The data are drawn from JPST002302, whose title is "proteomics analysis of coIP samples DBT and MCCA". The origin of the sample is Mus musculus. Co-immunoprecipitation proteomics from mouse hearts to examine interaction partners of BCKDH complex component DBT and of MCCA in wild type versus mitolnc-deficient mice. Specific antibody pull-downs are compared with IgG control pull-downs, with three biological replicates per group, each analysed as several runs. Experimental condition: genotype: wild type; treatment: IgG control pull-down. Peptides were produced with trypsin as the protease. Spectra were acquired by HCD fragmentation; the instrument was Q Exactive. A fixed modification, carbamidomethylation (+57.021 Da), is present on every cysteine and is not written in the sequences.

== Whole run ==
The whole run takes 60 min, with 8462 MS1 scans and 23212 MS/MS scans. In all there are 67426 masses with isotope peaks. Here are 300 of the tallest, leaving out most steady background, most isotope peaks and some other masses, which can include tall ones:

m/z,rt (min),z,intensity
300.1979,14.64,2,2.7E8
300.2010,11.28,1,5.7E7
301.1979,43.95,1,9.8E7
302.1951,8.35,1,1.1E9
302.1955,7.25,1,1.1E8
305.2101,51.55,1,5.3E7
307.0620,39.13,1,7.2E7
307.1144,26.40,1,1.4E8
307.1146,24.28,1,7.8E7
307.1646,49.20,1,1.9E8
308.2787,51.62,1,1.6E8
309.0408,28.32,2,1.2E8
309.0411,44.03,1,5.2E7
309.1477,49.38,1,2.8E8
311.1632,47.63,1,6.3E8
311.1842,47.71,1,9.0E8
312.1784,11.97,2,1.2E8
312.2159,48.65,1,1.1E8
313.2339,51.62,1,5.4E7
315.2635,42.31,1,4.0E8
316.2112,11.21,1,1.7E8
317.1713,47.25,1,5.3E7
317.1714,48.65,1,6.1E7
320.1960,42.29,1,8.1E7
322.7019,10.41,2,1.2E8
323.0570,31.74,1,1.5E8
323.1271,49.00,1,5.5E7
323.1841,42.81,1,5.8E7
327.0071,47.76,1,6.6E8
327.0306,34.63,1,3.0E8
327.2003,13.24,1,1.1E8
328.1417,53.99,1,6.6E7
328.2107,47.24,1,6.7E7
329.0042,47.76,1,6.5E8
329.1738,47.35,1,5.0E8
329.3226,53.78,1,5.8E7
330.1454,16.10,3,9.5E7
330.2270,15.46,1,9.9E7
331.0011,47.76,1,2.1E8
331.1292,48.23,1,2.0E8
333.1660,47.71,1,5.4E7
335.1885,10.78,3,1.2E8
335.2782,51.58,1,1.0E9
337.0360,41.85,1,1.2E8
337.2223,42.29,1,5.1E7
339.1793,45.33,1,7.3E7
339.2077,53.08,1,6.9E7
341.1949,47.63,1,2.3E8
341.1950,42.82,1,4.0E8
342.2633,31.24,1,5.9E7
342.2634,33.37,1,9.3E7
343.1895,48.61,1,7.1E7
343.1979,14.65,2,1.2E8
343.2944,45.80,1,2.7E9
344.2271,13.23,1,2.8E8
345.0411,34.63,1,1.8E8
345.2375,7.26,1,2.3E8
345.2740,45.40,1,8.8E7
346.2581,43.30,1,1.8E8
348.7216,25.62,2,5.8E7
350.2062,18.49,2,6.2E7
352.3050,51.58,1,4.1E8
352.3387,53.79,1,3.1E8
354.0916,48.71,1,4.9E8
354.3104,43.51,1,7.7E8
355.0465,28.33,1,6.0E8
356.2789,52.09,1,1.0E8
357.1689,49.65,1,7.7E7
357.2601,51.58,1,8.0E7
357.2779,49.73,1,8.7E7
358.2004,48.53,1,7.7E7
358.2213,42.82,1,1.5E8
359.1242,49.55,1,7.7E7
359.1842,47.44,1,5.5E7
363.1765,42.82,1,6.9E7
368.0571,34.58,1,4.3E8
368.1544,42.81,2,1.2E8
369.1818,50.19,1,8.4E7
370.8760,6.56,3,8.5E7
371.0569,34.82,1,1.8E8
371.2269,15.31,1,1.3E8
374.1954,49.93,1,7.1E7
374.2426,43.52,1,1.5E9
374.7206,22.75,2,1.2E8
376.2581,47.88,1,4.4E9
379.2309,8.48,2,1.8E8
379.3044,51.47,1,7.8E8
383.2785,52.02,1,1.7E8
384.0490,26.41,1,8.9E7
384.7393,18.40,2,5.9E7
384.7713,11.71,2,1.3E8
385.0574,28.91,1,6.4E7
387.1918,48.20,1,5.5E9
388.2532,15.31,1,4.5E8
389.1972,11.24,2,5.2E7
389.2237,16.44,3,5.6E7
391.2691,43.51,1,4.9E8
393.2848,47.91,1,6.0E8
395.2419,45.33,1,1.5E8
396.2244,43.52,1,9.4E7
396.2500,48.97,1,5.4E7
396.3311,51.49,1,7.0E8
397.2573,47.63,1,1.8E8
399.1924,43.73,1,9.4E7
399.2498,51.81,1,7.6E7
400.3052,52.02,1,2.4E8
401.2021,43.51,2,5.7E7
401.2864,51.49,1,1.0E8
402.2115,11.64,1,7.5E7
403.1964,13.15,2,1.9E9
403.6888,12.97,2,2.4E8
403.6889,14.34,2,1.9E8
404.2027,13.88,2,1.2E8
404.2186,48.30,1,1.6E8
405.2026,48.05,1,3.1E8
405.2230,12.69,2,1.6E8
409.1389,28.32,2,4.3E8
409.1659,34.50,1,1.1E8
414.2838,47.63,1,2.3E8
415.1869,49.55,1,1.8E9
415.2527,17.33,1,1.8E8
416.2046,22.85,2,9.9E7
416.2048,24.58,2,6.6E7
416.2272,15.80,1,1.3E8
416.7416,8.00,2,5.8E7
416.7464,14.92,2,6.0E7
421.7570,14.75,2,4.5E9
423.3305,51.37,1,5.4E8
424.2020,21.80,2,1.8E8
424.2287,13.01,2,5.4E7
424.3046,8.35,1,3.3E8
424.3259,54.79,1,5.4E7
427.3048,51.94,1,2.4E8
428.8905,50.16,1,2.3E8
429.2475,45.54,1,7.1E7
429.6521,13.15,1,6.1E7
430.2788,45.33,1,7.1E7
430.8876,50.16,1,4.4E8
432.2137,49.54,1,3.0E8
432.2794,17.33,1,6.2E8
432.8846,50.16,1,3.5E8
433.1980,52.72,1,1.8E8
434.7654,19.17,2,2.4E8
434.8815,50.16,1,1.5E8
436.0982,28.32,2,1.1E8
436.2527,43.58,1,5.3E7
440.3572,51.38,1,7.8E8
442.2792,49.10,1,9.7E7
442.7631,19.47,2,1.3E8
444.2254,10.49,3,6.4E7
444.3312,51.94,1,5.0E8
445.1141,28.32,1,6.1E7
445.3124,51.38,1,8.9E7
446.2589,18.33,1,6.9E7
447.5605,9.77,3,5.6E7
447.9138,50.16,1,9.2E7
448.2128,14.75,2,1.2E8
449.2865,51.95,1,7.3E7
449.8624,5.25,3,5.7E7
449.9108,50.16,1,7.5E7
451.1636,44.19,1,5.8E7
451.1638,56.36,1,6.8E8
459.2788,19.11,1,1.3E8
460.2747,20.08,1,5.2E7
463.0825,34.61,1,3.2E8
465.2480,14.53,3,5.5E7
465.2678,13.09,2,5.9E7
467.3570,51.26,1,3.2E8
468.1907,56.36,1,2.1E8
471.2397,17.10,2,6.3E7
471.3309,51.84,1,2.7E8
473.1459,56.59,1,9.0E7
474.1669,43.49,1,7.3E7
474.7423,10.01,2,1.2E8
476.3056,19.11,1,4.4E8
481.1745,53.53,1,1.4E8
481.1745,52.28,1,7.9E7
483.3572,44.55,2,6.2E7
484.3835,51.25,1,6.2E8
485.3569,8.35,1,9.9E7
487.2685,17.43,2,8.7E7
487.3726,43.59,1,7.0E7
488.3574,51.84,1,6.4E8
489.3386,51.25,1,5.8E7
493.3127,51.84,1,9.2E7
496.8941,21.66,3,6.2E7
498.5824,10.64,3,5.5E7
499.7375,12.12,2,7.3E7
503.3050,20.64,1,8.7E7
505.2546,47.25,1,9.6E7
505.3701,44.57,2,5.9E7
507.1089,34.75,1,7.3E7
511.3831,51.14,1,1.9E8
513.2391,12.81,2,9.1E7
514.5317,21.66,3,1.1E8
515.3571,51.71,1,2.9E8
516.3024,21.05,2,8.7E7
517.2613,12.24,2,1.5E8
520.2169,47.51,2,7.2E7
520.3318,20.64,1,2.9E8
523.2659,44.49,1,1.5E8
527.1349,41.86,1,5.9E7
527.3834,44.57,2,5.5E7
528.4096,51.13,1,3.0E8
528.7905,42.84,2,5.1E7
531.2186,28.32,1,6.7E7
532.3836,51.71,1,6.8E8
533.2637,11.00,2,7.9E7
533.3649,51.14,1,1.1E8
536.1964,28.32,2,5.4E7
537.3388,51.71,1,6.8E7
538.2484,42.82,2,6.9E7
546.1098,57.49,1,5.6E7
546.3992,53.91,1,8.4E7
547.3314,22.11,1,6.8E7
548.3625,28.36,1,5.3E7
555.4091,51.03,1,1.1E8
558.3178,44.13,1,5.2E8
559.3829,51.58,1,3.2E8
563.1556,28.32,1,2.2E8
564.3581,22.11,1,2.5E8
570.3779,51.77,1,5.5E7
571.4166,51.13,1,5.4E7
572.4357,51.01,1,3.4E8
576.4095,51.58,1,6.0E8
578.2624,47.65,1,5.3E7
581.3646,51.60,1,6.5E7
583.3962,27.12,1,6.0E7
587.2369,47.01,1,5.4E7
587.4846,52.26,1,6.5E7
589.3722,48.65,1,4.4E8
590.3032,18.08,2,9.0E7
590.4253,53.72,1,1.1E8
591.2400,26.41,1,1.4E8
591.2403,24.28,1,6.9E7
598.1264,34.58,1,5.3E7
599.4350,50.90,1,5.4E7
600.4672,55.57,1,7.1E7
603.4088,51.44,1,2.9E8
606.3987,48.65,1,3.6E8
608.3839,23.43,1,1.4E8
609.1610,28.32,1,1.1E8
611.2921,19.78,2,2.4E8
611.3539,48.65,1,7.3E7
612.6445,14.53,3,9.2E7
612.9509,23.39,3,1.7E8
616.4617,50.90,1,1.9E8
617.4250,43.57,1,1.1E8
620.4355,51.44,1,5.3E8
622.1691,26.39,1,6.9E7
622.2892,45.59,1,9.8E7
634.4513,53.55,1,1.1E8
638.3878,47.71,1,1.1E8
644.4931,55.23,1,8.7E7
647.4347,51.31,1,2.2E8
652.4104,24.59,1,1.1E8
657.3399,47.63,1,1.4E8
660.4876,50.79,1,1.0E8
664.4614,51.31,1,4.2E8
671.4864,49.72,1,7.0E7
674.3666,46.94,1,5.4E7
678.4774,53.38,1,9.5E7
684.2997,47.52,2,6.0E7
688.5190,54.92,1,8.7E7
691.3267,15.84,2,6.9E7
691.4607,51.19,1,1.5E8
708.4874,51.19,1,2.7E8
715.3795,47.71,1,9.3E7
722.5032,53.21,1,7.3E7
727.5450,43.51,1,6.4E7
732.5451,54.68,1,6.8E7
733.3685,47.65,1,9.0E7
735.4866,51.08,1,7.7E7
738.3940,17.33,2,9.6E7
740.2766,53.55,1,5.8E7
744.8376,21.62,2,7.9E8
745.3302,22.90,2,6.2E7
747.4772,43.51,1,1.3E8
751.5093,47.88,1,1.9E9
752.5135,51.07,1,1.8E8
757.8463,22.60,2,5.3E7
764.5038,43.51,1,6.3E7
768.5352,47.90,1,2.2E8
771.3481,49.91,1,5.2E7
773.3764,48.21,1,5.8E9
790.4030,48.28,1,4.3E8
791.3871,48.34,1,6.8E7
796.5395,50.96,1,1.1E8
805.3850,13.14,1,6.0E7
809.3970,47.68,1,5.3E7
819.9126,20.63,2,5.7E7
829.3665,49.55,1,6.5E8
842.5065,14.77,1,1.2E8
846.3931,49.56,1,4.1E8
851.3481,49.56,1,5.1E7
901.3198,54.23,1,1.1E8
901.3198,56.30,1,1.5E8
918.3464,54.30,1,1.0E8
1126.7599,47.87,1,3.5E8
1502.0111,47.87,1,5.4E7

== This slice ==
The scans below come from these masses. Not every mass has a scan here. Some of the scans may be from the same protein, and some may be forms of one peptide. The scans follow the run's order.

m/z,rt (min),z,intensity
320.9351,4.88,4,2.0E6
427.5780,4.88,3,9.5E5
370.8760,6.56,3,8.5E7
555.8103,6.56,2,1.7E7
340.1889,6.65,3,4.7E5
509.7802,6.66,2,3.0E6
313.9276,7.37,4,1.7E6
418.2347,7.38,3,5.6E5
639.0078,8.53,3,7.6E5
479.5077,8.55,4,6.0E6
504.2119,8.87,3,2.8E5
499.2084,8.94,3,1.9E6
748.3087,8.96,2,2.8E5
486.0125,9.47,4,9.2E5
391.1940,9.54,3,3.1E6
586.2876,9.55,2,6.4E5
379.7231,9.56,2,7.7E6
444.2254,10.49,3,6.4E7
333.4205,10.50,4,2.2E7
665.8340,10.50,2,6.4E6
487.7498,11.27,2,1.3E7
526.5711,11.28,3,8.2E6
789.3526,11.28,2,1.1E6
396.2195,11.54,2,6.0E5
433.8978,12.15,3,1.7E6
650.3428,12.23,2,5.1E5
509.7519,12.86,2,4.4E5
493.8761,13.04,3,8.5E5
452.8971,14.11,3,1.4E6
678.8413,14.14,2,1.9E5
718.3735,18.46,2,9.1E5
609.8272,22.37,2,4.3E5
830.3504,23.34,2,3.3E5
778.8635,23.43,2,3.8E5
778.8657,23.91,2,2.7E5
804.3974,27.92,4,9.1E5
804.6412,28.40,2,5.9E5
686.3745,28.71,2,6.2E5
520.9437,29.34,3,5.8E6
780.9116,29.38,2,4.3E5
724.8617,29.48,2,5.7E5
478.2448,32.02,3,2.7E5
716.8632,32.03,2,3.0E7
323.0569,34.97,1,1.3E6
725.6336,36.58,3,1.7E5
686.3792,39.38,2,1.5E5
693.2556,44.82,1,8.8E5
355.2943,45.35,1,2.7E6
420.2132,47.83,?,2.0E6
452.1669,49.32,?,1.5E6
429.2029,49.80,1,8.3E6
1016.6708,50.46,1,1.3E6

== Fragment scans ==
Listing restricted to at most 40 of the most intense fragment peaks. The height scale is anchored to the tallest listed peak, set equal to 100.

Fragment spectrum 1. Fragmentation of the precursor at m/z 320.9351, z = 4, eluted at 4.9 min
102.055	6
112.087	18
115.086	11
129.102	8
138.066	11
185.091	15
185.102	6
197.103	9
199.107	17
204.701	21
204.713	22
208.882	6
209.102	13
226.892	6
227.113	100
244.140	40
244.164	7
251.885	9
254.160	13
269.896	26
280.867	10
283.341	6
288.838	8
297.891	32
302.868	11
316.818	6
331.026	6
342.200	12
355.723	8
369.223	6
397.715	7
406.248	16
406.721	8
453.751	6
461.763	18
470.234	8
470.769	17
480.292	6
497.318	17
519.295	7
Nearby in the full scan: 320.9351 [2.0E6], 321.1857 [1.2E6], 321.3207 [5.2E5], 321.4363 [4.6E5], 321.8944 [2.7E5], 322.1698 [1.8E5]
Possible sequences:
1. SRPETGRPRPK 99%
Labelled peaks:
102.055: imm. E
112.087: imm. R-NH3
129.102: y1-H2O
227.113: b2-NH3
244.140: b2
244.164: y2
254.160: int. RP
355.723: y6 2+
406.248: y7 2+
461.763: y8-H2O 2+
470.234: b4
470.769: y8 2+
480.292: y4-NH3
497.318: y4
519.295: y9 2+

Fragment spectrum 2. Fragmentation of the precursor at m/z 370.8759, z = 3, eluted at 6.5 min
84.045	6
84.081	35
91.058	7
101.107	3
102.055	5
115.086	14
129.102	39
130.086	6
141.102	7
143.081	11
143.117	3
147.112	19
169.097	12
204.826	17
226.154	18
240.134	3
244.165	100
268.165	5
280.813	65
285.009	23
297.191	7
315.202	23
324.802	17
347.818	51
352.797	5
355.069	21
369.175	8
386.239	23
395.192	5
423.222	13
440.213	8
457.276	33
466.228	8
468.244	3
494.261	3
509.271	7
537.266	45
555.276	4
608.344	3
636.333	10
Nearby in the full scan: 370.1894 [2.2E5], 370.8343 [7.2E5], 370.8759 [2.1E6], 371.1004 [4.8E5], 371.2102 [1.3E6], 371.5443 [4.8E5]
Possible sequences:
1. EEKPAVAAAPK 99%
Labelled peaks:
84.045: imm. E-H2O
84.081: imm. K-NH3
101.107: imm. K
102.055: a1
115.086: int. AA-CO
129.102: y1-H2O
130.086: y1-NH3
141.102: int. PA-CO
143.081: int. AA
147.112: y1
169.097: int. PA
226.154: y2-H2O
240.134: int. AAP
244.165: y2
268.165: int. PAV
297.191: y3-H2O
315.202: y3
369.175: b3-H2O
386.239: y4
457.276: y5
466.228: b4-H2O
537.266: b5-H2O
555.276: b5
636.333: b6-H2O

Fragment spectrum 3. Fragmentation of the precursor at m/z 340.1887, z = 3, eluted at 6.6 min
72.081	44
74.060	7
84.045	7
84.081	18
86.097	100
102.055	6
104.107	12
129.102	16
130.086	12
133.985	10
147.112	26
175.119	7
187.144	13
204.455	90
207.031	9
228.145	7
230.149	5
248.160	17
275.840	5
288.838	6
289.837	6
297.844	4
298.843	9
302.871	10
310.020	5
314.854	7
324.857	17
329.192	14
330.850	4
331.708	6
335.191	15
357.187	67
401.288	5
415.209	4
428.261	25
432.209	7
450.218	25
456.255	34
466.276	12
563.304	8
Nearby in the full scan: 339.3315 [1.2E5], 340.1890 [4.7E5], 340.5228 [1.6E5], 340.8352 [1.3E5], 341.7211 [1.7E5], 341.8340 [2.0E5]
Possible sequences:
1. RAEVLDSTK 99%
Labelled peaks:
72.081: imm. V
74.060: y1 2+
84.045: imm. E-H2O
84.081: imm. K-NH3
86.097: imm. L/I
102.055: imm. E
129.102: y1-H2O
130.086: y1-NH3
147.112: y1
228.145: b2
230.149: y2-H2O
248.160: y2
329.192: a3
335.191: y3
357.187: b3
428.261: a4
432.209: y4-H2O
450.218: y4
456.255: b4
563.304: y5

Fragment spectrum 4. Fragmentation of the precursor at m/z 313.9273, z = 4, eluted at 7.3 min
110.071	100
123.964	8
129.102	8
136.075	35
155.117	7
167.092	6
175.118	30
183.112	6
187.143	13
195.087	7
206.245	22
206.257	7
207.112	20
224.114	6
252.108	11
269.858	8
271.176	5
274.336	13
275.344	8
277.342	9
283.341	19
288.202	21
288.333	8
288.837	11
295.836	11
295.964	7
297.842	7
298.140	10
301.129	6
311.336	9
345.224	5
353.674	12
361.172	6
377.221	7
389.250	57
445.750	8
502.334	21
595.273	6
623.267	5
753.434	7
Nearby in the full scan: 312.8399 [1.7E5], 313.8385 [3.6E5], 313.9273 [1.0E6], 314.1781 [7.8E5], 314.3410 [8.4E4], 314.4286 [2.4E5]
Possible sequences:
1. KAYHGGHLTIR 99%
Labelled peaks:
110.071: imm. H
136.075: imm. Y
167.092: int. HG-CO
175.118: y1
183.112: b2-NH3
195.087: int. HG
252.108: int. HGG
271.176: y2-NH3
288.202: y2
301.129: int. YH
377.221: y7 2+
389.250: y3
445.750: y8 2+
502.334: y4
753.434: y7

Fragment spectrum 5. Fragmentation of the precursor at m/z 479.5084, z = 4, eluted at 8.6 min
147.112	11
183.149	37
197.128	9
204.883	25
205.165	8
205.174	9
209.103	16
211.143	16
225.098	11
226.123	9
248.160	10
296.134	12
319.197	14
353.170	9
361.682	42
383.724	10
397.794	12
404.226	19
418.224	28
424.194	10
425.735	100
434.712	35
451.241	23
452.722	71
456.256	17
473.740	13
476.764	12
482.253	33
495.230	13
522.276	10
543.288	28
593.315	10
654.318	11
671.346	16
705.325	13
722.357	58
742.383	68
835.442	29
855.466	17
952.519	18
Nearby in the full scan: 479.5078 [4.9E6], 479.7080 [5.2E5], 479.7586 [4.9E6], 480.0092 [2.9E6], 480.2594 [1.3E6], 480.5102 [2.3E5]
Possible sequences:
1. KGQHAAEIQPLAQSHATK 99%
Labelled peaks:
147.112: y1
183.149: int. PL-CO
209.103: int. HA
211.143: int. PL
225.098: int. SH
226.123: b4 2+
248.160: y2
296.134: int. SHA
319.197: y3
353.170: b7-NH3 2+
361.682: b7 2+
418.224: b8 2+
424.194: int. AQSH
451.241: b4
456.256: y4
473.740: b9-NH3 2+
476.764: y9 2+
482.253: b9 2+
522.276: b5
543.288: y5
593.315: b6
654.318: y6-NH3
671.346: y6
705.325: b7-NH3
722.357: b7
742.383: y7
835.442: b8
855.466: y8
952.519: y9

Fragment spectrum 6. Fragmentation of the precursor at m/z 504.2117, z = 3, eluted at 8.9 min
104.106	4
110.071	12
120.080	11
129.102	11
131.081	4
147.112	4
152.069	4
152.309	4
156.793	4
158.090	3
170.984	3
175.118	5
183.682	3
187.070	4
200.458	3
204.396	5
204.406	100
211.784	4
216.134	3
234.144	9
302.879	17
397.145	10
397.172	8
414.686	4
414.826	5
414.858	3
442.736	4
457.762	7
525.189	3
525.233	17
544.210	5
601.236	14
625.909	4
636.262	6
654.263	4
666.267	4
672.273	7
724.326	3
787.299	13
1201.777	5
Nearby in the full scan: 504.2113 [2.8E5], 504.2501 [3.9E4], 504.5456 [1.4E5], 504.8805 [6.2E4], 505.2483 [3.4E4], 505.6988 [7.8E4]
Possible sequences:
1. HSGDFGADAQGAM[+31.9898]SK 90%
Labelled peaks:
110.071: imm. H
120.080: imm. F
129.102: y1-H2O
147.112: y1
216.134: y2-H2O
234.144: y2
397.145: b4
397.172: y3
525.233: y5
544.210: b5
601.236: b6
636.262: y6-NH3
654.263: b7-H2O
672.273: b7
724.326: y7
787.299: b8

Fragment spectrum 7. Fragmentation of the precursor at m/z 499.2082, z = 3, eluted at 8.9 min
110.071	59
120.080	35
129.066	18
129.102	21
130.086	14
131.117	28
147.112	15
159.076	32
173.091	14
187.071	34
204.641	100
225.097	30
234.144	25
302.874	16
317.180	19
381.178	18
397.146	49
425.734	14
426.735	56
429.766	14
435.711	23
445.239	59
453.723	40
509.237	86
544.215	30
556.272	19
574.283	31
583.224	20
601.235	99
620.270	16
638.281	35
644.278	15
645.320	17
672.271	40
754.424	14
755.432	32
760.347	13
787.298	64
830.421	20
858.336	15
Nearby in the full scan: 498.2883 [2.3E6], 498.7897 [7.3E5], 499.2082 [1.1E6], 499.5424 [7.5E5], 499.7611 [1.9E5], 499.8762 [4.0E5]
Compared with scan 6, this peptide measures about 15.01 Da lighter. Recurring here: that scan's b4, b5, b6, b7, b8, y1 and y2.
Possible sequences:
1. HSGDFGADAQ[+0.9840]GAM[+15.9949]SK 99%
Labelled peaks:
110.071: imm. H
120.080: imm. F
129.066: int. GA
129.102: y1-H2O
130.086: y1-NH3
147.112: y1
159.076: int. AD-CO
187.071: int. AD
225.097: b2
234.144: y2
317.180: y3-CH4SO
381.178: y3
397.146: b4
445.239: y5-CH4SO
509.237: y5
544.215: b5
574.283: y6-CH4SO
583.224: b6-H2O
601.235: b6
620.270: y6-H2O
638.281: y6
644.278: a7
645.320: y7-CH4SO
672.271: b7
760.347: y8-CH4SO
787.298: b8
858.336: b9

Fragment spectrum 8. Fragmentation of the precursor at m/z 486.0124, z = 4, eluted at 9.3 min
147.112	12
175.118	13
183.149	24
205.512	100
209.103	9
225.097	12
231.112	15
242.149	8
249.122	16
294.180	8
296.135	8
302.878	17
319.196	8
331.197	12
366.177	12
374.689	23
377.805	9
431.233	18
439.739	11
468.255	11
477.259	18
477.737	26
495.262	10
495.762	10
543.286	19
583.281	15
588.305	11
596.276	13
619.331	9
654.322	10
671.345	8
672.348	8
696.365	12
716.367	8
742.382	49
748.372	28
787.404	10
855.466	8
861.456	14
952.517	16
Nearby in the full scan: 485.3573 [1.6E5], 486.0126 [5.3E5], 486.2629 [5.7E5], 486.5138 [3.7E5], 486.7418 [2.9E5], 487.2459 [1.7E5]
Against scan 5, this peptide measures about 26.02 Da heavier. Shared peaks include scan 5's y1, y3, y5, y6, y7, y8 and y9. Moved by the same mass, divided by the ion's charge: that scan's b4 to 477.259, b6 to 619.331, b7 to 748.372, b7 2+ to 374.689, b8 to 861.456.
Possible sequences:
1. [+26.0157]-KGQHAAEIQPLAQSHATK 80%
2. something unlisted 20%
Labelled peaks:
147.112: y1
209.103: int. HA
225.097: int. SH
242.149: int. IQ
296.135: int. SHA
319.196: y3
366.177: b7-NH3 2+
374.689: b7 2+
431.233: b8 2+
477.259: b4
495.262: b9 2+
495.762: b9 2+ isotope
543.286: y5
619.331: b6
654.322: y6-NH3
671.345: y6
742.382: y7
748.372: b7
855.466: y8
861.456: b8
952.517: y9

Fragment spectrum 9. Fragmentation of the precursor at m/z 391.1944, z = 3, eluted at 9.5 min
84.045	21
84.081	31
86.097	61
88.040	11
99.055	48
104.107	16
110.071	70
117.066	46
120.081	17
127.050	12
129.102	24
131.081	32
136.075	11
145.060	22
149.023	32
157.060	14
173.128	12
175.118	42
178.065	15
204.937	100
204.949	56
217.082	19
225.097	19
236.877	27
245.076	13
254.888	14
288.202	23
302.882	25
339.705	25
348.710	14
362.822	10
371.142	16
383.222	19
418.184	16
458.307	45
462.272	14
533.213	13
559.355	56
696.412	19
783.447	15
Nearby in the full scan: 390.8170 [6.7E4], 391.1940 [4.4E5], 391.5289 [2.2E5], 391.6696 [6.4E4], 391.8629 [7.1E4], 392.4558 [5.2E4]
Possible sequences:
1. GSDESHTGILR 99%
Labelled peaks:
84.045: imm. E-H2O
86.097: imm. L/I
88.040: imm. D
110.071: imm. H
117.066: a2
127.050: b2-H2O
145.060: b2
175.118: y1
217.082: int. ES
225.097: int. SH
245.076: int. DE
288.202: y2
339.705: y6-H2O 2+
348.710: y6 2+
383.222: y7-H2O 2+
458.307: y4
559.355: y5
696.412: y6
783.447: y7

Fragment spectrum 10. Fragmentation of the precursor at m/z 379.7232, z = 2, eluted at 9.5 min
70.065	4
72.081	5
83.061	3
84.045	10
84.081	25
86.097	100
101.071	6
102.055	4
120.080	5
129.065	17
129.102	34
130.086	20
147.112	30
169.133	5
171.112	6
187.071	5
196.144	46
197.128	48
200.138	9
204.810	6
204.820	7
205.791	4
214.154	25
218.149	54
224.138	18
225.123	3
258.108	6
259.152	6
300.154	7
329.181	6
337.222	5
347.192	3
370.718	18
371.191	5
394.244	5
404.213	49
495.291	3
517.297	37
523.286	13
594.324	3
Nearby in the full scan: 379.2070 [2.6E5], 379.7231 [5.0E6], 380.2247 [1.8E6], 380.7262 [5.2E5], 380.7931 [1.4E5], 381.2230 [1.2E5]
Possible sequences:
1. QILGQ[+0.9840]AK 99%
Labelled peaks:
84.045: imm. Q-NH3
84.081: imm. K-NH3
86.097: imm. L/I
101.071: a1
129.102: y1-H2O
130.086: y1-NH3
147.112: y1
171.112: int. LG
187.071: int. GQ[+0.9840]
200.138: y2-H2O
214.154: a2
218.149: y2
224.138: b2-H2O
225.123: b2-NH3
258.108: int. GQ[+0.9840]A
259.152: y5 2+
300.154: int. LGQ[+0.9840]
329.181: y3-H2O
337.222: b3-H2O
347.192: y3
370.718: precursor-H2O 2+
371.191: int. LGQ[+0.9840]A
394.244: b4-H2O
404.213: y4
517.297: y5
523.286: b5-H2O
594.324: b6-H2O

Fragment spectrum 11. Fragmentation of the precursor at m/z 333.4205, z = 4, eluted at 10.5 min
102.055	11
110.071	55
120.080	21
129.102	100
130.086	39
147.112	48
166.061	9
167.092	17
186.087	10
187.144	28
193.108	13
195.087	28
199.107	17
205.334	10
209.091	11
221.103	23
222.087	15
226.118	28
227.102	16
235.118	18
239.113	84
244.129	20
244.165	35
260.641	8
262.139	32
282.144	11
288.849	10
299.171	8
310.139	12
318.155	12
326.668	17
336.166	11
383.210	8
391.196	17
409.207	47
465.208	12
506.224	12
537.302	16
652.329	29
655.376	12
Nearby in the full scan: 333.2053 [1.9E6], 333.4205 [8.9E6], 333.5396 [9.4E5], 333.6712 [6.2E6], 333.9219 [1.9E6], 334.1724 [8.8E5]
Possible sequences:
1. THPETLDKFDK 99%
Labelled peaks:
102.055: imm. E
110.071: imm. H
120.080: imm. F
129.102: y1-H2O
130.086: y1-NH3
147.112: y1
199.107: int. PE-CO
209.091: int. PE-H2O
221.103: b2-H2O
227.102: int. PE
235.118: int. HP
239.113: b2
244.129: y2-H2O
260.641: y4-NH3 2+
262.139: y2
318.155: b3-H2O
326.668: y5 2+
336.166: b3
383.210: y6 2+
391.196: y3-H2O
409.207: y3
465.208: b4
506.224: int. DKFD
537.302: y4
652.329: y5

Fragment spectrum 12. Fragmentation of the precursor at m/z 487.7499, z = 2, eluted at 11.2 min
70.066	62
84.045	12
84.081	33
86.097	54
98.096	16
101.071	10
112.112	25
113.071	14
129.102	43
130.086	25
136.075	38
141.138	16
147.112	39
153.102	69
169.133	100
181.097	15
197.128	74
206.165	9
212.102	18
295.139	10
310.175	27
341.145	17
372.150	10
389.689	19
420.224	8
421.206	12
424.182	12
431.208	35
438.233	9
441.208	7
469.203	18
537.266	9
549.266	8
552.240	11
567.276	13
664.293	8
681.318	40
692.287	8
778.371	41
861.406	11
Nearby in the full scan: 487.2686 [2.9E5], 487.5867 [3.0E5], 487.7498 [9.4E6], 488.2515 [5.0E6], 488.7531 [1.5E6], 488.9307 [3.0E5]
Possible sequences: no peptide assigned

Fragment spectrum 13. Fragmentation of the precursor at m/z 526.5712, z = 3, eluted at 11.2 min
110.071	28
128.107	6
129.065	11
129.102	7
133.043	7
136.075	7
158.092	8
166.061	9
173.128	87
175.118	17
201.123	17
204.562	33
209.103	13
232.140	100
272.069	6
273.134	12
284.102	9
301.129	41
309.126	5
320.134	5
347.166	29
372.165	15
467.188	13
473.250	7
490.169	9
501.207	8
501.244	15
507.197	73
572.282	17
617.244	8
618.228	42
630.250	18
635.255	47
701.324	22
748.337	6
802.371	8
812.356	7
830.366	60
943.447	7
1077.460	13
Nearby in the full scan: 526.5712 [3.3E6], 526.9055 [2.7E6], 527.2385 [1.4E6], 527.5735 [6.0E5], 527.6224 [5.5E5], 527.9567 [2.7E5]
Possible sequences:
1. TVYHAEEIQCN[+0.9840]GR 99%
Labelled peaks:
110.071: imm. H
133.043: imm. C(cam)
136.075: imm. Y
158.092: y1-NH3
173.128: a2
175.118: y1
201.123: b2
209.103: int. HA
232.140: y2
273.134: int. YH-CO
301.129: int. YH
347.166: y3
372.165: int. YHA
467.188: int. HAEE
473.250: a4
490.169: y4-NH3
501.207: int. YHAE
501.244: b4
507.197: y4
572.282: b5
618.228: y5-NH3
635.255: y5
701.324: b6
748.337: y6
802.371: a7
812.356: b7-H2O
830.366: b7
943.447: b8
1077.460: y9

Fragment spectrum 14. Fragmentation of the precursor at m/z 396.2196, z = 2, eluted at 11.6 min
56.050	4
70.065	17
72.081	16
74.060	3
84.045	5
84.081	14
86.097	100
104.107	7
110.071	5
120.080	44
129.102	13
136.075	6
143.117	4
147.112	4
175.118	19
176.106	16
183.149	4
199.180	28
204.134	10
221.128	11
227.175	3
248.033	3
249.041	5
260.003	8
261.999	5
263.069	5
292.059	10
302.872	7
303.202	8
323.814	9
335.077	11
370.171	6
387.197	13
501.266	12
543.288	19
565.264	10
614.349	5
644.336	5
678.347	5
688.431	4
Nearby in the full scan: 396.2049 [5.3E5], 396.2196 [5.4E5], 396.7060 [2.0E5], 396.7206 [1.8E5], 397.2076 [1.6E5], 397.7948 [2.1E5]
Possible sequences:
1. LLDM[+15.9949]VGK 99%
Labelled peaks:
72.081: imm. V
84.081: imm. K-NH3
86.097: imm. L/I
129.102: y1-H2O
147.112: y1
199.180: a2
204.134: y2
227.175: b2
303.202: y3
501.266: y5-CH4SO
565.264: y5
614.349: y6-CH4SO
678.347: y6

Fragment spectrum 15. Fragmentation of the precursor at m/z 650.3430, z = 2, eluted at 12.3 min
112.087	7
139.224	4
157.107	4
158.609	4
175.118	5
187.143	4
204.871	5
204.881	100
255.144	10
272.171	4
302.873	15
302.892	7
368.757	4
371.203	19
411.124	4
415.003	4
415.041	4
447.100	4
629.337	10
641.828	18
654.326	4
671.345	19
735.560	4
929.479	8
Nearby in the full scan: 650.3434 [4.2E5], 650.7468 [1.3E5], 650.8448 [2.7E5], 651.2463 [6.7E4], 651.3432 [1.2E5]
Possible sequences:
1. RVDSVNPPYPR 90%
Labelled peaks:
112.087: imm. R-NH3
157.107: y1-H2O
175.118: y1
255.144: y2-NH3
272.171: y2
371.203: b3
629.337: y5
641.828: precursor-NH3 2+
671.345: b6
929.479: y8

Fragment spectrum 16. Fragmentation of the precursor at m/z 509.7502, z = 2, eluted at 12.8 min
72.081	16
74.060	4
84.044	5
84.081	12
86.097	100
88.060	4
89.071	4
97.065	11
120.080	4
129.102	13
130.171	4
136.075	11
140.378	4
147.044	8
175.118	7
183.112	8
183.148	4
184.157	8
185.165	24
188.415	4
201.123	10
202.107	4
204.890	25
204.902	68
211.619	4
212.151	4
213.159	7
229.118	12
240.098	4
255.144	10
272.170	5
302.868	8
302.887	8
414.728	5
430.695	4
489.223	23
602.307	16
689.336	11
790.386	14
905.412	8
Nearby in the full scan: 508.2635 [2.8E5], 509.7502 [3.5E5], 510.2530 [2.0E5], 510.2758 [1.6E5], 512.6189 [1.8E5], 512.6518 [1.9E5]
Possible sequences:
1. LDTSLGCPR 99%
Labelled peaks:
74.060: imm. T
86.097: imm. L/I
175.118: y1
201.123: a2
229.118: b2
255.144: y2-NH3
272.170: y2
489.223: y4
602.307: y5
689.336: y6
790.386: y7
905.412: y8

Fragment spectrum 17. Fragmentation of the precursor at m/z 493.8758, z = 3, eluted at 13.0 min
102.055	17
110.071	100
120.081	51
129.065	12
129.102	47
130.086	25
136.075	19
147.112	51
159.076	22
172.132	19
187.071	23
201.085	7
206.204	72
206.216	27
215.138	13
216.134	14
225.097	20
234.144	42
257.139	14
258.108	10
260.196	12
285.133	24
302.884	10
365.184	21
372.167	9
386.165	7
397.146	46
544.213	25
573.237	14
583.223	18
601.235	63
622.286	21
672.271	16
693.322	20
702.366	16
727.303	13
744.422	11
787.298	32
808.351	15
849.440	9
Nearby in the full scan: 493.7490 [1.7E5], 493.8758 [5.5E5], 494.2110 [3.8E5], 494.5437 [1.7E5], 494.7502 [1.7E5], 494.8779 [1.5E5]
Relative to scan 7, the neutral mass is about 16.00 Da lighter. Shared peaks include scan 7's b2, b4, b5, b6, b7, b8, y1 and y2. Moved by the same mass: scan 7's y3 to 365.184, y6 to 622.286.
Possible sequences:
1. HSGDFGADAQ[+0.9840]GAMSK 98%
Labelled peaks:
110.071: imm. H
120.081: imm. F
129.065: int. GA
129.102: y1-H2O
130.086: y1-NH3
147.112: y1
159.076: int. AD-CO
187.071: int. AD
201.085: int. AQ[+0.9840]
216.134: y2-H2O
225.097: b2
234.144: y2
258.108: int. ADA
365.184: y3
397.146: b4
544.213: b5
573.237: a6
583.223: b6-H2O
601.235: b6
622.286: y6
672.271: b7
693.322: y7
787.298: b8
808.351: y8

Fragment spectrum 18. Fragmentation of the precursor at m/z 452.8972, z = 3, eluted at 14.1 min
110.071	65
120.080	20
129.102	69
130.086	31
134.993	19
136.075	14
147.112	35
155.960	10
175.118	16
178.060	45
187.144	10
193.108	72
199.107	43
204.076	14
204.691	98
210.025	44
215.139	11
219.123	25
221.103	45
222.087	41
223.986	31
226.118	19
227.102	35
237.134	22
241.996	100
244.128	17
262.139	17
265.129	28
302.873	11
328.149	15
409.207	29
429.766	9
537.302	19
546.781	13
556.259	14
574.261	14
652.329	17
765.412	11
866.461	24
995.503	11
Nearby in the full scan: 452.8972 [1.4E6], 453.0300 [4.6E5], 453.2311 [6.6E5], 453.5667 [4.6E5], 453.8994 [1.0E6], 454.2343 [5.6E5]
Relative to scan 11, this peptide measures about 26.02 Da heavier. Recurring here: that scan's y1, y2, y3, y4 and y5. Shifted by that mass: scan 11's b2 to 265.129.
Possible sequences:
1. [+26.0157]-THPETLDKFDK 90%
Labelled peaks:
110.071: imm. H
120.080: imm. F
129.102: y1-H2O
130.086: y1-NH3
147.112: y1
237.134: a2
244.128: y2-H2O
262.139: y2
265.129: b2
328.149: int. PET
409.207: y3
537.302: y4
546.781: y9 2+
556.259: int. PETLD
574.261: b5-H2O
652.329: y5
765.412: y6
866.461: y7
995.503: y8

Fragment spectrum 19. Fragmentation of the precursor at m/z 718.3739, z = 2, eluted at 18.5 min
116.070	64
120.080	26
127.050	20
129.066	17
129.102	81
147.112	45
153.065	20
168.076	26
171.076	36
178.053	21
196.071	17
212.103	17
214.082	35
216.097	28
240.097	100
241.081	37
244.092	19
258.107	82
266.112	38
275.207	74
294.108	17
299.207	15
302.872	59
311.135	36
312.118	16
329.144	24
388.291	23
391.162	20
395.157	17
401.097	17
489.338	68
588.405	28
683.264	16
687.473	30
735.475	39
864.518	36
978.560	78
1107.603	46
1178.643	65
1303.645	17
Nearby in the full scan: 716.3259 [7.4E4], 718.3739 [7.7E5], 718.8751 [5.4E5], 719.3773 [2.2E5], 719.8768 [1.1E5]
Possible sequences:
1. PCAENEFVTLKK 90%
Labelled peaks:
120.080: imm. F
129.102: y1-H2O
147.112: y1
275.207: y2
388.291: y3
391.162: int. NEF
489.338: y4
588.405: y5
735.475: y6
864.518: y7
978.560: y8
1107.603: y9
1178.643: y10

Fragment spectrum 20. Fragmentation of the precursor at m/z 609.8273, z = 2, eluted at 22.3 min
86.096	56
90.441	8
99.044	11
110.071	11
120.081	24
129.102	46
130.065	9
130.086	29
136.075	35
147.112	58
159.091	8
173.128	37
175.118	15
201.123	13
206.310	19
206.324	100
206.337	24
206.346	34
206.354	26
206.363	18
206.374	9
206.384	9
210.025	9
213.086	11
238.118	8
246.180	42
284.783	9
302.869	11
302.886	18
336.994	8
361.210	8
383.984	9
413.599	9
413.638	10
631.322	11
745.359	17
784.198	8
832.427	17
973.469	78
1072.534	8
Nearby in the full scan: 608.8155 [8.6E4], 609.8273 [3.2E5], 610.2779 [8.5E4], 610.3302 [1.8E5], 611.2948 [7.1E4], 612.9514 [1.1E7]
Possible sequences:
1. [+26.0157]-DRFSVNLDVK 40%
2. something unlisted 60%
Labelled peaks:
86.096: imm. L/I
120.081: imm. F
129.102: y1-H2O
130.086: y1-NH3
147.112: y1
246.180: y2
361.210: y3
631.322: b5
745.359: b6
973.469: b8
1072.534: b9

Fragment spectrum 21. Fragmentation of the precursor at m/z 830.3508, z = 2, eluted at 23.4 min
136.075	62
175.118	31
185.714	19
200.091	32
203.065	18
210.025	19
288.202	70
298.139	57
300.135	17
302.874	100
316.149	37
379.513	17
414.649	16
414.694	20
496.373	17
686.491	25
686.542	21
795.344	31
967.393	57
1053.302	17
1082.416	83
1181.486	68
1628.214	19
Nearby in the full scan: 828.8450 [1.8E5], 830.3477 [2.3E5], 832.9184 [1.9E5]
Possible sequences:
1. DSLYVDGDCTMDIR 99%
Labelled peaks:
136.075: imm. Y
175.118: y1
203.065: b2
288.202: y2
298.139: b3-H2O
316.149: b3
795.344: y6
967.393: y8
1082.416: y9
1181.486: y10

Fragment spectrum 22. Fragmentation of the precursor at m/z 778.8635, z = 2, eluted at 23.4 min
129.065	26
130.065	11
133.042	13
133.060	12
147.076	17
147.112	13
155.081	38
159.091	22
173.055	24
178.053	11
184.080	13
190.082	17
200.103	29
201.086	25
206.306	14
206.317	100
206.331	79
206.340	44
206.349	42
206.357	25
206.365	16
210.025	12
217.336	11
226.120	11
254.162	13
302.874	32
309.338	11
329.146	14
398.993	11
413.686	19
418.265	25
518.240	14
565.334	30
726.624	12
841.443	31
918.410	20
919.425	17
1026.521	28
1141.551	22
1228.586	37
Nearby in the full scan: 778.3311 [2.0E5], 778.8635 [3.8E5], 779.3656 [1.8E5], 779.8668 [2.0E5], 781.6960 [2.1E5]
Possible sequences:
1. AGAESDGQFQ[+0.9840]FTGIK 95%
Labelled peaks:
129.065: b2
147.112: y1
200.103: b3
329.146: b4
418.265: y4
565.334: y5
841.443: y7
1026.521: y9
1141.551: y10
1228.586: y11

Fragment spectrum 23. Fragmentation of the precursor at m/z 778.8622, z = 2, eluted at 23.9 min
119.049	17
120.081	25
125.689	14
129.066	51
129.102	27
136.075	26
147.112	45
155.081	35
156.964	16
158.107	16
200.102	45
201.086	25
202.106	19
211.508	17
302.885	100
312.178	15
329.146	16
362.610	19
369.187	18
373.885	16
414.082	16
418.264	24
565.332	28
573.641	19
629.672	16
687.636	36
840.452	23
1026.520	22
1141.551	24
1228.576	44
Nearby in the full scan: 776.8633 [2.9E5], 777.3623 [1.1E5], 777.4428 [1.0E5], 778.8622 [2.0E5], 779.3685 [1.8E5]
The same precursor as scan 22 and at about the same time. A modification may sit on another residue here, which would move the fragments between the two sites. Shared peaks include scan 22's b3, b4, y1, y4, y5, y9, y10 and y11.
Possible sequences:
1. AGAESDGQ[+0.9840]FQFTGIK 95%
Labelled peaks:
120.081: imm. F
129.066: b2
129.102: y1-H2O
147.112: y1
200.102: b3
201.086: int. AE
329.146: b4
418.264: y4
565.332: y5
840.452: y7
1026.520: y9
1141.551: y10
1228.576: y11

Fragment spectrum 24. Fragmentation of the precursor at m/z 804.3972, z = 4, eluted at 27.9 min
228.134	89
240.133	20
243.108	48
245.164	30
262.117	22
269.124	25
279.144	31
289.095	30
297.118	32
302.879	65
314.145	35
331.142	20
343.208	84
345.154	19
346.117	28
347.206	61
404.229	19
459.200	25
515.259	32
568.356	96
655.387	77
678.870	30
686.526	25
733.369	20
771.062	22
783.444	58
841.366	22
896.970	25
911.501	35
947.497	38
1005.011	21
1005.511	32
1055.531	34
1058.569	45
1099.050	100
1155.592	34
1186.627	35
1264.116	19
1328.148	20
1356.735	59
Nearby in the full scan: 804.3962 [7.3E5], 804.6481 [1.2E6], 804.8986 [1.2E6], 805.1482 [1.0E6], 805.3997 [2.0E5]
Possible sequences:
1. GIGFGQGAGCLSTDTGEHLGLQFQQSPKPAR 99%
Labelled peaks:
228.134: b3
243.108: int. GQG
262.117: int. GFG
289.095: int. AGC
314.145: int. GQGA
331.142: int. GCL
343.208: y3
346.117: int. GAGC
568.356: y5
655.387: y6
678.870: y12 2+
783.444: y7
896.970: y16 2+
911.501: y8
947.497: y17 2+
1005.011: y18 2+
1005.511: y18 2+ isotope
1055.531: y19 2+
1058.569: y9
1099.050: y20 2+
1155.592: y21 2+
1186.627: y10
1264.116: y23 2+
1328.148: y25 2+
1356.735: y12

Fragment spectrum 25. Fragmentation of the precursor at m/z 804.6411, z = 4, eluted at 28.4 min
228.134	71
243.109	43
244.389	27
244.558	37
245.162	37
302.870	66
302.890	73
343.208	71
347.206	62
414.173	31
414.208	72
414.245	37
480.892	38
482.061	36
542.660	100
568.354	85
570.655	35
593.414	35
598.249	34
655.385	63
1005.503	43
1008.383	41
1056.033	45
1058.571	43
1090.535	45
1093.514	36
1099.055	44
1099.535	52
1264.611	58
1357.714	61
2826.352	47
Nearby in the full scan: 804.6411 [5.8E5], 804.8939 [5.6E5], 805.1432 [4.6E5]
Against scan 24, the neutral mass is about 0.98 Da heavier. Recurring here: that scan's b3, y3, y5, y6 and y9. Moved by the same mass, divided by the ion's charge: that scan's y12 to 1357.714, y18 2+ to 1005.503, y19 2+ to 1056.033, y20 2+ to 1099.535, y23 2+ to 1264.611.
Possible sequences:
1. GIGFGQGAGCLSTDTGEHLGLQ[+0.9840]FQQSPKPAR 80%
2. something unlisted 20%
Labelled peaks:
228.134: b3
243.109: int. GQG
343.208: y3
414.208: b5-H2O
568.354: y5
655.385: y6
1005.503: y18 2+
1056.033: y19 2+
1058.571: y9
1090.535: y20-H2O 2+
1099.535: y20 2+
1264.611: y23 2+
1357.714: y12

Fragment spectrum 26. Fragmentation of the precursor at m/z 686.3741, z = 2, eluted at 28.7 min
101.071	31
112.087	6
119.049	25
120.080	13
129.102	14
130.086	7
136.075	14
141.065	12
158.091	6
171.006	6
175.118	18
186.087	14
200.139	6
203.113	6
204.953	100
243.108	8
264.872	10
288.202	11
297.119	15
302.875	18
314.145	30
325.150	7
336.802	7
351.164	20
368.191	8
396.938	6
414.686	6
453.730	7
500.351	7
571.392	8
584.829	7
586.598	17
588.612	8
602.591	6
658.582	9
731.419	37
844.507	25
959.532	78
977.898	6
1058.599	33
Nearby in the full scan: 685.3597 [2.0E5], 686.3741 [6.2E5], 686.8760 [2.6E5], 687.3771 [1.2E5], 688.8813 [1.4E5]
Possible sequences:
1. ANQVDICALVLR 99%
Labelled peaks:
101.071: imm. Q
112.087: imm. R-NH3
158.091: a2
175.118: y1
186.087: b2
243.108: int. NQ
288.202: y2
297.119: b3-NH3
314.145: b3
500.351: y4
571.392: y5
584.829: y10-H2O 2+
731.419: y6
844.507: y7
959.532: y8
1058.599: y9

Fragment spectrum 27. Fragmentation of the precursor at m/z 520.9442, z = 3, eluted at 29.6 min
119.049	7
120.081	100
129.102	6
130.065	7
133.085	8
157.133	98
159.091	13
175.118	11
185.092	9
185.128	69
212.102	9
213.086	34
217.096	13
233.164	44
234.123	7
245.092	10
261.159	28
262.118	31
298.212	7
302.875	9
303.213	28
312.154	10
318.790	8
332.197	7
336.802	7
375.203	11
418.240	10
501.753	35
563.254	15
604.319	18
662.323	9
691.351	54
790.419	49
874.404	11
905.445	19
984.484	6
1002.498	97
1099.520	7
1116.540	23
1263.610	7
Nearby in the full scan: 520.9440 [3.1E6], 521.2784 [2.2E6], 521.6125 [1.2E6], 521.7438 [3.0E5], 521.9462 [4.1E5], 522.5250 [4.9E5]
Possible sequences:
1. LALFNPDVSWDRK 99%
Labelled peaks:
120.081: imm. F
129.102: y1-H2O
157.133: a2
159.091: imm. W
185.092: int. PD-CO
185.128: b2
212.102: int. NP
213.086: int. PD
233.164: int. LF-CO
234.123: int. FN-CO
261.159: int. LF
262.118: int. FN
298.212: b3
303.213: y2
312.154: int. PDV
332.197: int. ALF
375.203: int. LFN
418.240: y3
501.753: y8 2+
604.319: y4
691.351: y5
790.419: y6
905.445: y7
984.484: y8-H2O
1002.498: y8
1099.520: y9-NH3
1116.540: y9
1263.610: y10

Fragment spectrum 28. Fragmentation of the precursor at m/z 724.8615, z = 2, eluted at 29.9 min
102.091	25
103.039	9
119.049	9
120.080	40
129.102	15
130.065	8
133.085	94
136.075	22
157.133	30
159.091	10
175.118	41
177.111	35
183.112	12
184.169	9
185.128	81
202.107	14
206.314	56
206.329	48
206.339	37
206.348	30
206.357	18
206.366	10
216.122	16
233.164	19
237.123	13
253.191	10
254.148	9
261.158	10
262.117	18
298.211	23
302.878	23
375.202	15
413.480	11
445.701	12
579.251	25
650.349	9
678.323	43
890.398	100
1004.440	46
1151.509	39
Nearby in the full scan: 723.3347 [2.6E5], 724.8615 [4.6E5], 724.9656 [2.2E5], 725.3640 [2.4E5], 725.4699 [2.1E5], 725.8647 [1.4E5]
Against scan 27, this peptide measures about 112.10 Da lighter. Shared peaks include that scan's b2 and b3. Moved by the same mass, divided by the ion's charge: that scan's y5 to 579.251 (y4 here), y6 to 678.323 (y5 here), y8 to 890.398 (y7 here), y8 2+ to 445.701 (y7 2+ here), y9 to 1004.440 (y8 here).
Possible sequences:
1. LALFNPDVSW[+15.9949]DR 70%
2. something unlisted 30%
Labelled peaks:
120.080: imm. F
157.133: a2
159.091: imm. W
175.118: y1
185.128: b2
233.164: int. LF-CO
261.158: int. LF
262.117: int. FN
298.211: b3
375.202: int. LFN
445.701: y7 2+
579.251: y4
678.323: y5
890.398: y7
1004.440: y8
1151.509: y9

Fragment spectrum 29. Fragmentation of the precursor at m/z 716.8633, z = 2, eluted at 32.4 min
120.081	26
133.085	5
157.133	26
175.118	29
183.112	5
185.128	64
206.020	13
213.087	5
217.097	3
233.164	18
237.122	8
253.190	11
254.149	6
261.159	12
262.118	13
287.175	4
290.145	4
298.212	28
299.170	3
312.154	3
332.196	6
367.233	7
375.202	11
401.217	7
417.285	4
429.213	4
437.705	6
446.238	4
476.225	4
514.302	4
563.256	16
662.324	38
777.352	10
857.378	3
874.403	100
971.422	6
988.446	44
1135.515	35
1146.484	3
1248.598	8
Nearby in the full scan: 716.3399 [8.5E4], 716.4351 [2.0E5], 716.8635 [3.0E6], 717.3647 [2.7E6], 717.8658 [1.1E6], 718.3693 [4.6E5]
Compared with scan 27, this peptide measures about 128.10 Da lighter. Shared peaks include scan 27's b2 and b3. Shifted by that mass: scan 27's y2 to 175.118 (y1 here), y3 to 290.145 (y2 here), y4 to 476.225 (y3 here), y5 to 563.256 (y4 here), y6 to 662.324 (y5 here).
Possible sequences:
1. LALFNPDVSWDR 99%
Labelled peaks:
120.081: imm. F
157.133: a2
175.118: y1
185.128: b2
213.087: int. PD
233.164: int. LF-CO
261.159: int. LF
262.118: int. FN
290.145: y2
298.212: b3
312.154: int. PDV
332.196: int. ALF
375.202: int. LFN
437.705: y7 2+
446.238: int. ALFN
476.225: y3
563.256: y4
662.324: y5
777.352: y6
857.378: y7-NH3
874.403: y7
971.422: y8-NH3
988.446: y8
1135.515: y9
1248.598: y10

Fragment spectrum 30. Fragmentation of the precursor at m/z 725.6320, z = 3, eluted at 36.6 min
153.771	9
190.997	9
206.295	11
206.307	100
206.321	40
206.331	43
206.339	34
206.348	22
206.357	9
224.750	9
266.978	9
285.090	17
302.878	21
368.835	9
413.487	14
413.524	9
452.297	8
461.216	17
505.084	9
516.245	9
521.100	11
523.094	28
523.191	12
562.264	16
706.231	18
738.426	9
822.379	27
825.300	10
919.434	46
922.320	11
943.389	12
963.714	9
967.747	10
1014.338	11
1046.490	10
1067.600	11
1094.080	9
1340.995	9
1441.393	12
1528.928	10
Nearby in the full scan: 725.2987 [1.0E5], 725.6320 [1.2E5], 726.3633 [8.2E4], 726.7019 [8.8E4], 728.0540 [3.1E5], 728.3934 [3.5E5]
Possible sequences: none found

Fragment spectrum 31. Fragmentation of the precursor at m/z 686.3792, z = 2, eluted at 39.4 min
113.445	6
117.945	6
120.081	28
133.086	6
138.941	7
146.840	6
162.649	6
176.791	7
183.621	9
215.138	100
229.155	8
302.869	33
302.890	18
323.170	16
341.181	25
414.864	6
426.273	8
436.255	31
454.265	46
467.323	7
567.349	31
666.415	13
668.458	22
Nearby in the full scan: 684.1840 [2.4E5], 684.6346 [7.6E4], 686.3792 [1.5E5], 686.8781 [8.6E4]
Possible sequences:
1. [+26.0157]-LGGSLIVAFEGSPV 40%
2. something unlisted 60%
Labelled peaks:
120.081: imm. F
215.138: y2
323.170: b4-H2O
341.181: b4
426.273: a5
436.255: b5-H2O
454.265: b5
567.349: b6
666.415: b7

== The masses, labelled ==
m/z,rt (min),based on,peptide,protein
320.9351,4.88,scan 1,SRPETGRPRPK,Rps10
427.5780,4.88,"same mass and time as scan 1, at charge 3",SRPETGRPRPK,Rps10
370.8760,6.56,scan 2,EEKPAVAAAPK,Cryab
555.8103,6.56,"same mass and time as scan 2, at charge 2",EEKPAVAAAPK,Cryab
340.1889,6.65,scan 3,RAEVLDSTK,Uqcrfs1
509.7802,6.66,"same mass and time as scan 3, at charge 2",RAEVLDSTK,Uqcrfs1
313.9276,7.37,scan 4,KAYHGGHLTIR,Mrps16
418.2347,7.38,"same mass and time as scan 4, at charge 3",KAYHGGHLTIR,Mrps16
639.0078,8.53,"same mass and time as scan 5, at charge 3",KGQHAAEIQPLAQSHATK,Mb
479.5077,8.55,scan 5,KGQHAAEIQPLAQSHATK,Mb
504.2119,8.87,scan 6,HSGDFGADAQGAM[+31.9898]SK,Mb
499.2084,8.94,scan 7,HSGDFGADAQ[+0.9840]GAM[+15.9949]SK,Mb
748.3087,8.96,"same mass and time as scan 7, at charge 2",HSGDFGADAQ[+0.9840]GAM[+15.9949]SK,Mb
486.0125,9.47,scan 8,[+26.0157]-KGQHAAEIQPLAQSHATK (uncertain),"Mb, if the peptide is right"
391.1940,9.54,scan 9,GSDESHTGILR,Msrb2
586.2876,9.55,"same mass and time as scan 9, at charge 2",GSDESHTGILR,Msrb2
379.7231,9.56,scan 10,QILGQ[+0.9840]AK,Ndufa4
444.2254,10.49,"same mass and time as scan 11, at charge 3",THPETLDKFDK,Mb
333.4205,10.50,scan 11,THPETLDKFDK,Mb
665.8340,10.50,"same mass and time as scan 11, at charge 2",THPETLDKFDK,Mb
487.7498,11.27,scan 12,unknown,-
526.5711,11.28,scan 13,TVYHAEEIQCN[+0.9840]GR,Csrp3
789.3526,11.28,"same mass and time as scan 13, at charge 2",TVYHAEEIQCN[+0.9840]GR,Csrp3
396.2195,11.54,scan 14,LLDM[+15.9949]VGK,Rheb
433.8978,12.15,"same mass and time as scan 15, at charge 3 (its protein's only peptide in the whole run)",RVDSVNPPYPR,Vtn (rests on one peptide)
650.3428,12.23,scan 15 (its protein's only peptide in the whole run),RVDSVNPPYPR,Vtn (rests on one peptide)
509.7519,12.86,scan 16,LDTSLGCPR,Msrb2
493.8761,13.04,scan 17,HSGDFGADAQ[+0.9840]GAMSK,Mb
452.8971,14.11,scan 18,[+26.0157]-THPETLDKFDK,Mb
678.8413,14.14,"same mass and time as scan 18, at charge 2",[+26.0157]-THPETLDKFDK,Mb
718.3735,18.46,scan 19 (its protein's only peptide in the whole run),PCAENEFVTLKK,"Krt82 (or a close relative), a contaminant (rests on one peptide)"
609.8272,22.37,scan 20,[+26.0157]-DRFSVNLDVK (only a guess),"Cryab, if the peptide is right"
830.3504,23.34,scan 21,DSLYVDGDCTMDIR,Pfn2
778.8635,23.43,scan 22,AGAESDGQFQ[+0.9840]FTGIK,Atp5mk
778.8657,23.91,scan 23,AGAESDGQ[+0.9840]FQFTGIK,Atp5mk
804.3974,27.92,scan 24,GIGFGQGAGCLSTDTGEHLGLQFQQSPKPAR,Csrp3
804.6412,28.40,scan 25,GIGFGQGAGCLSTDTGEHLGLQ[+0.9840]FQQSPKPAR (uncertain),"Csrp3, if the peptide is right"
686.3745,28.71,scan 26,ANQVDICALVLR,Mrps24
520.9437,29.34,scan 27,LALFNPDVSWDRK,Ndufa4
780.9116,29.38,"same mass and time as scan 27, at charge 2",LALFNPDVSWDRK,Ndufa4
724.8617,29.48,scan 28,LALFNPDVSW[+15.9949]DR (uncertain),"Ndufa4, if the peptide is right"
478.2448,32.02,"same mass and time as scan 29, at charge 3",LALFNPDVSWDR,Ndufa4
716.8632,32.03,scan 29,LALFNPDVSWDR,Ndufa4
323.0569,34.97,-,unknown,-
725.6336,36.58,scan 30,unknown,-
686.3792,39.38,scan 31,[+26.0157]-LGGSLIVAFEGSPV (only a guess),"Dstn, if the peptide is right"
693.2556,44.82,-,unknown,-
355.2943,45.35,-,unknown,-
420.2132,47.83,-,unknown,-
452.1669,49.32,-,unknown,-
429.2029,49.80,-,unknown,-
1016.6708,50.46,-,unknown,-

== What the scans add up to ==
- Scans 5, 6, 7, 11, 17 and 18: 3 peptides of Myoglobin (Mb, P04247). These scans cover residues 36-46, 80-97 and 120-134 of its 154 residues. Scan 8 may belong here too.
- Scans 9 and 16: 2 peptides of Methionine-R-sulfoxide reductase B2, mitochondrial (Msrb2, Q78J03). These scans cover residues 114-124 and 126-134 of its 175 residues.
- Scans 10, 27 and 29: 3 peptides of Cytochrome c oxidase subunit NDUFA4 (Ndufa4, Q62425). These scans cover residues 4-10 and 36-48 of its 82 residues. Scan 28 may belong here too.
- Scans 13 and 24: 2 peptides of Cysteine and glycine-rich protein 3 (Csrp3, P50462). These scans cover residues 16-28 and 70-100 of its 194 residues. Scan 25 may belong here too.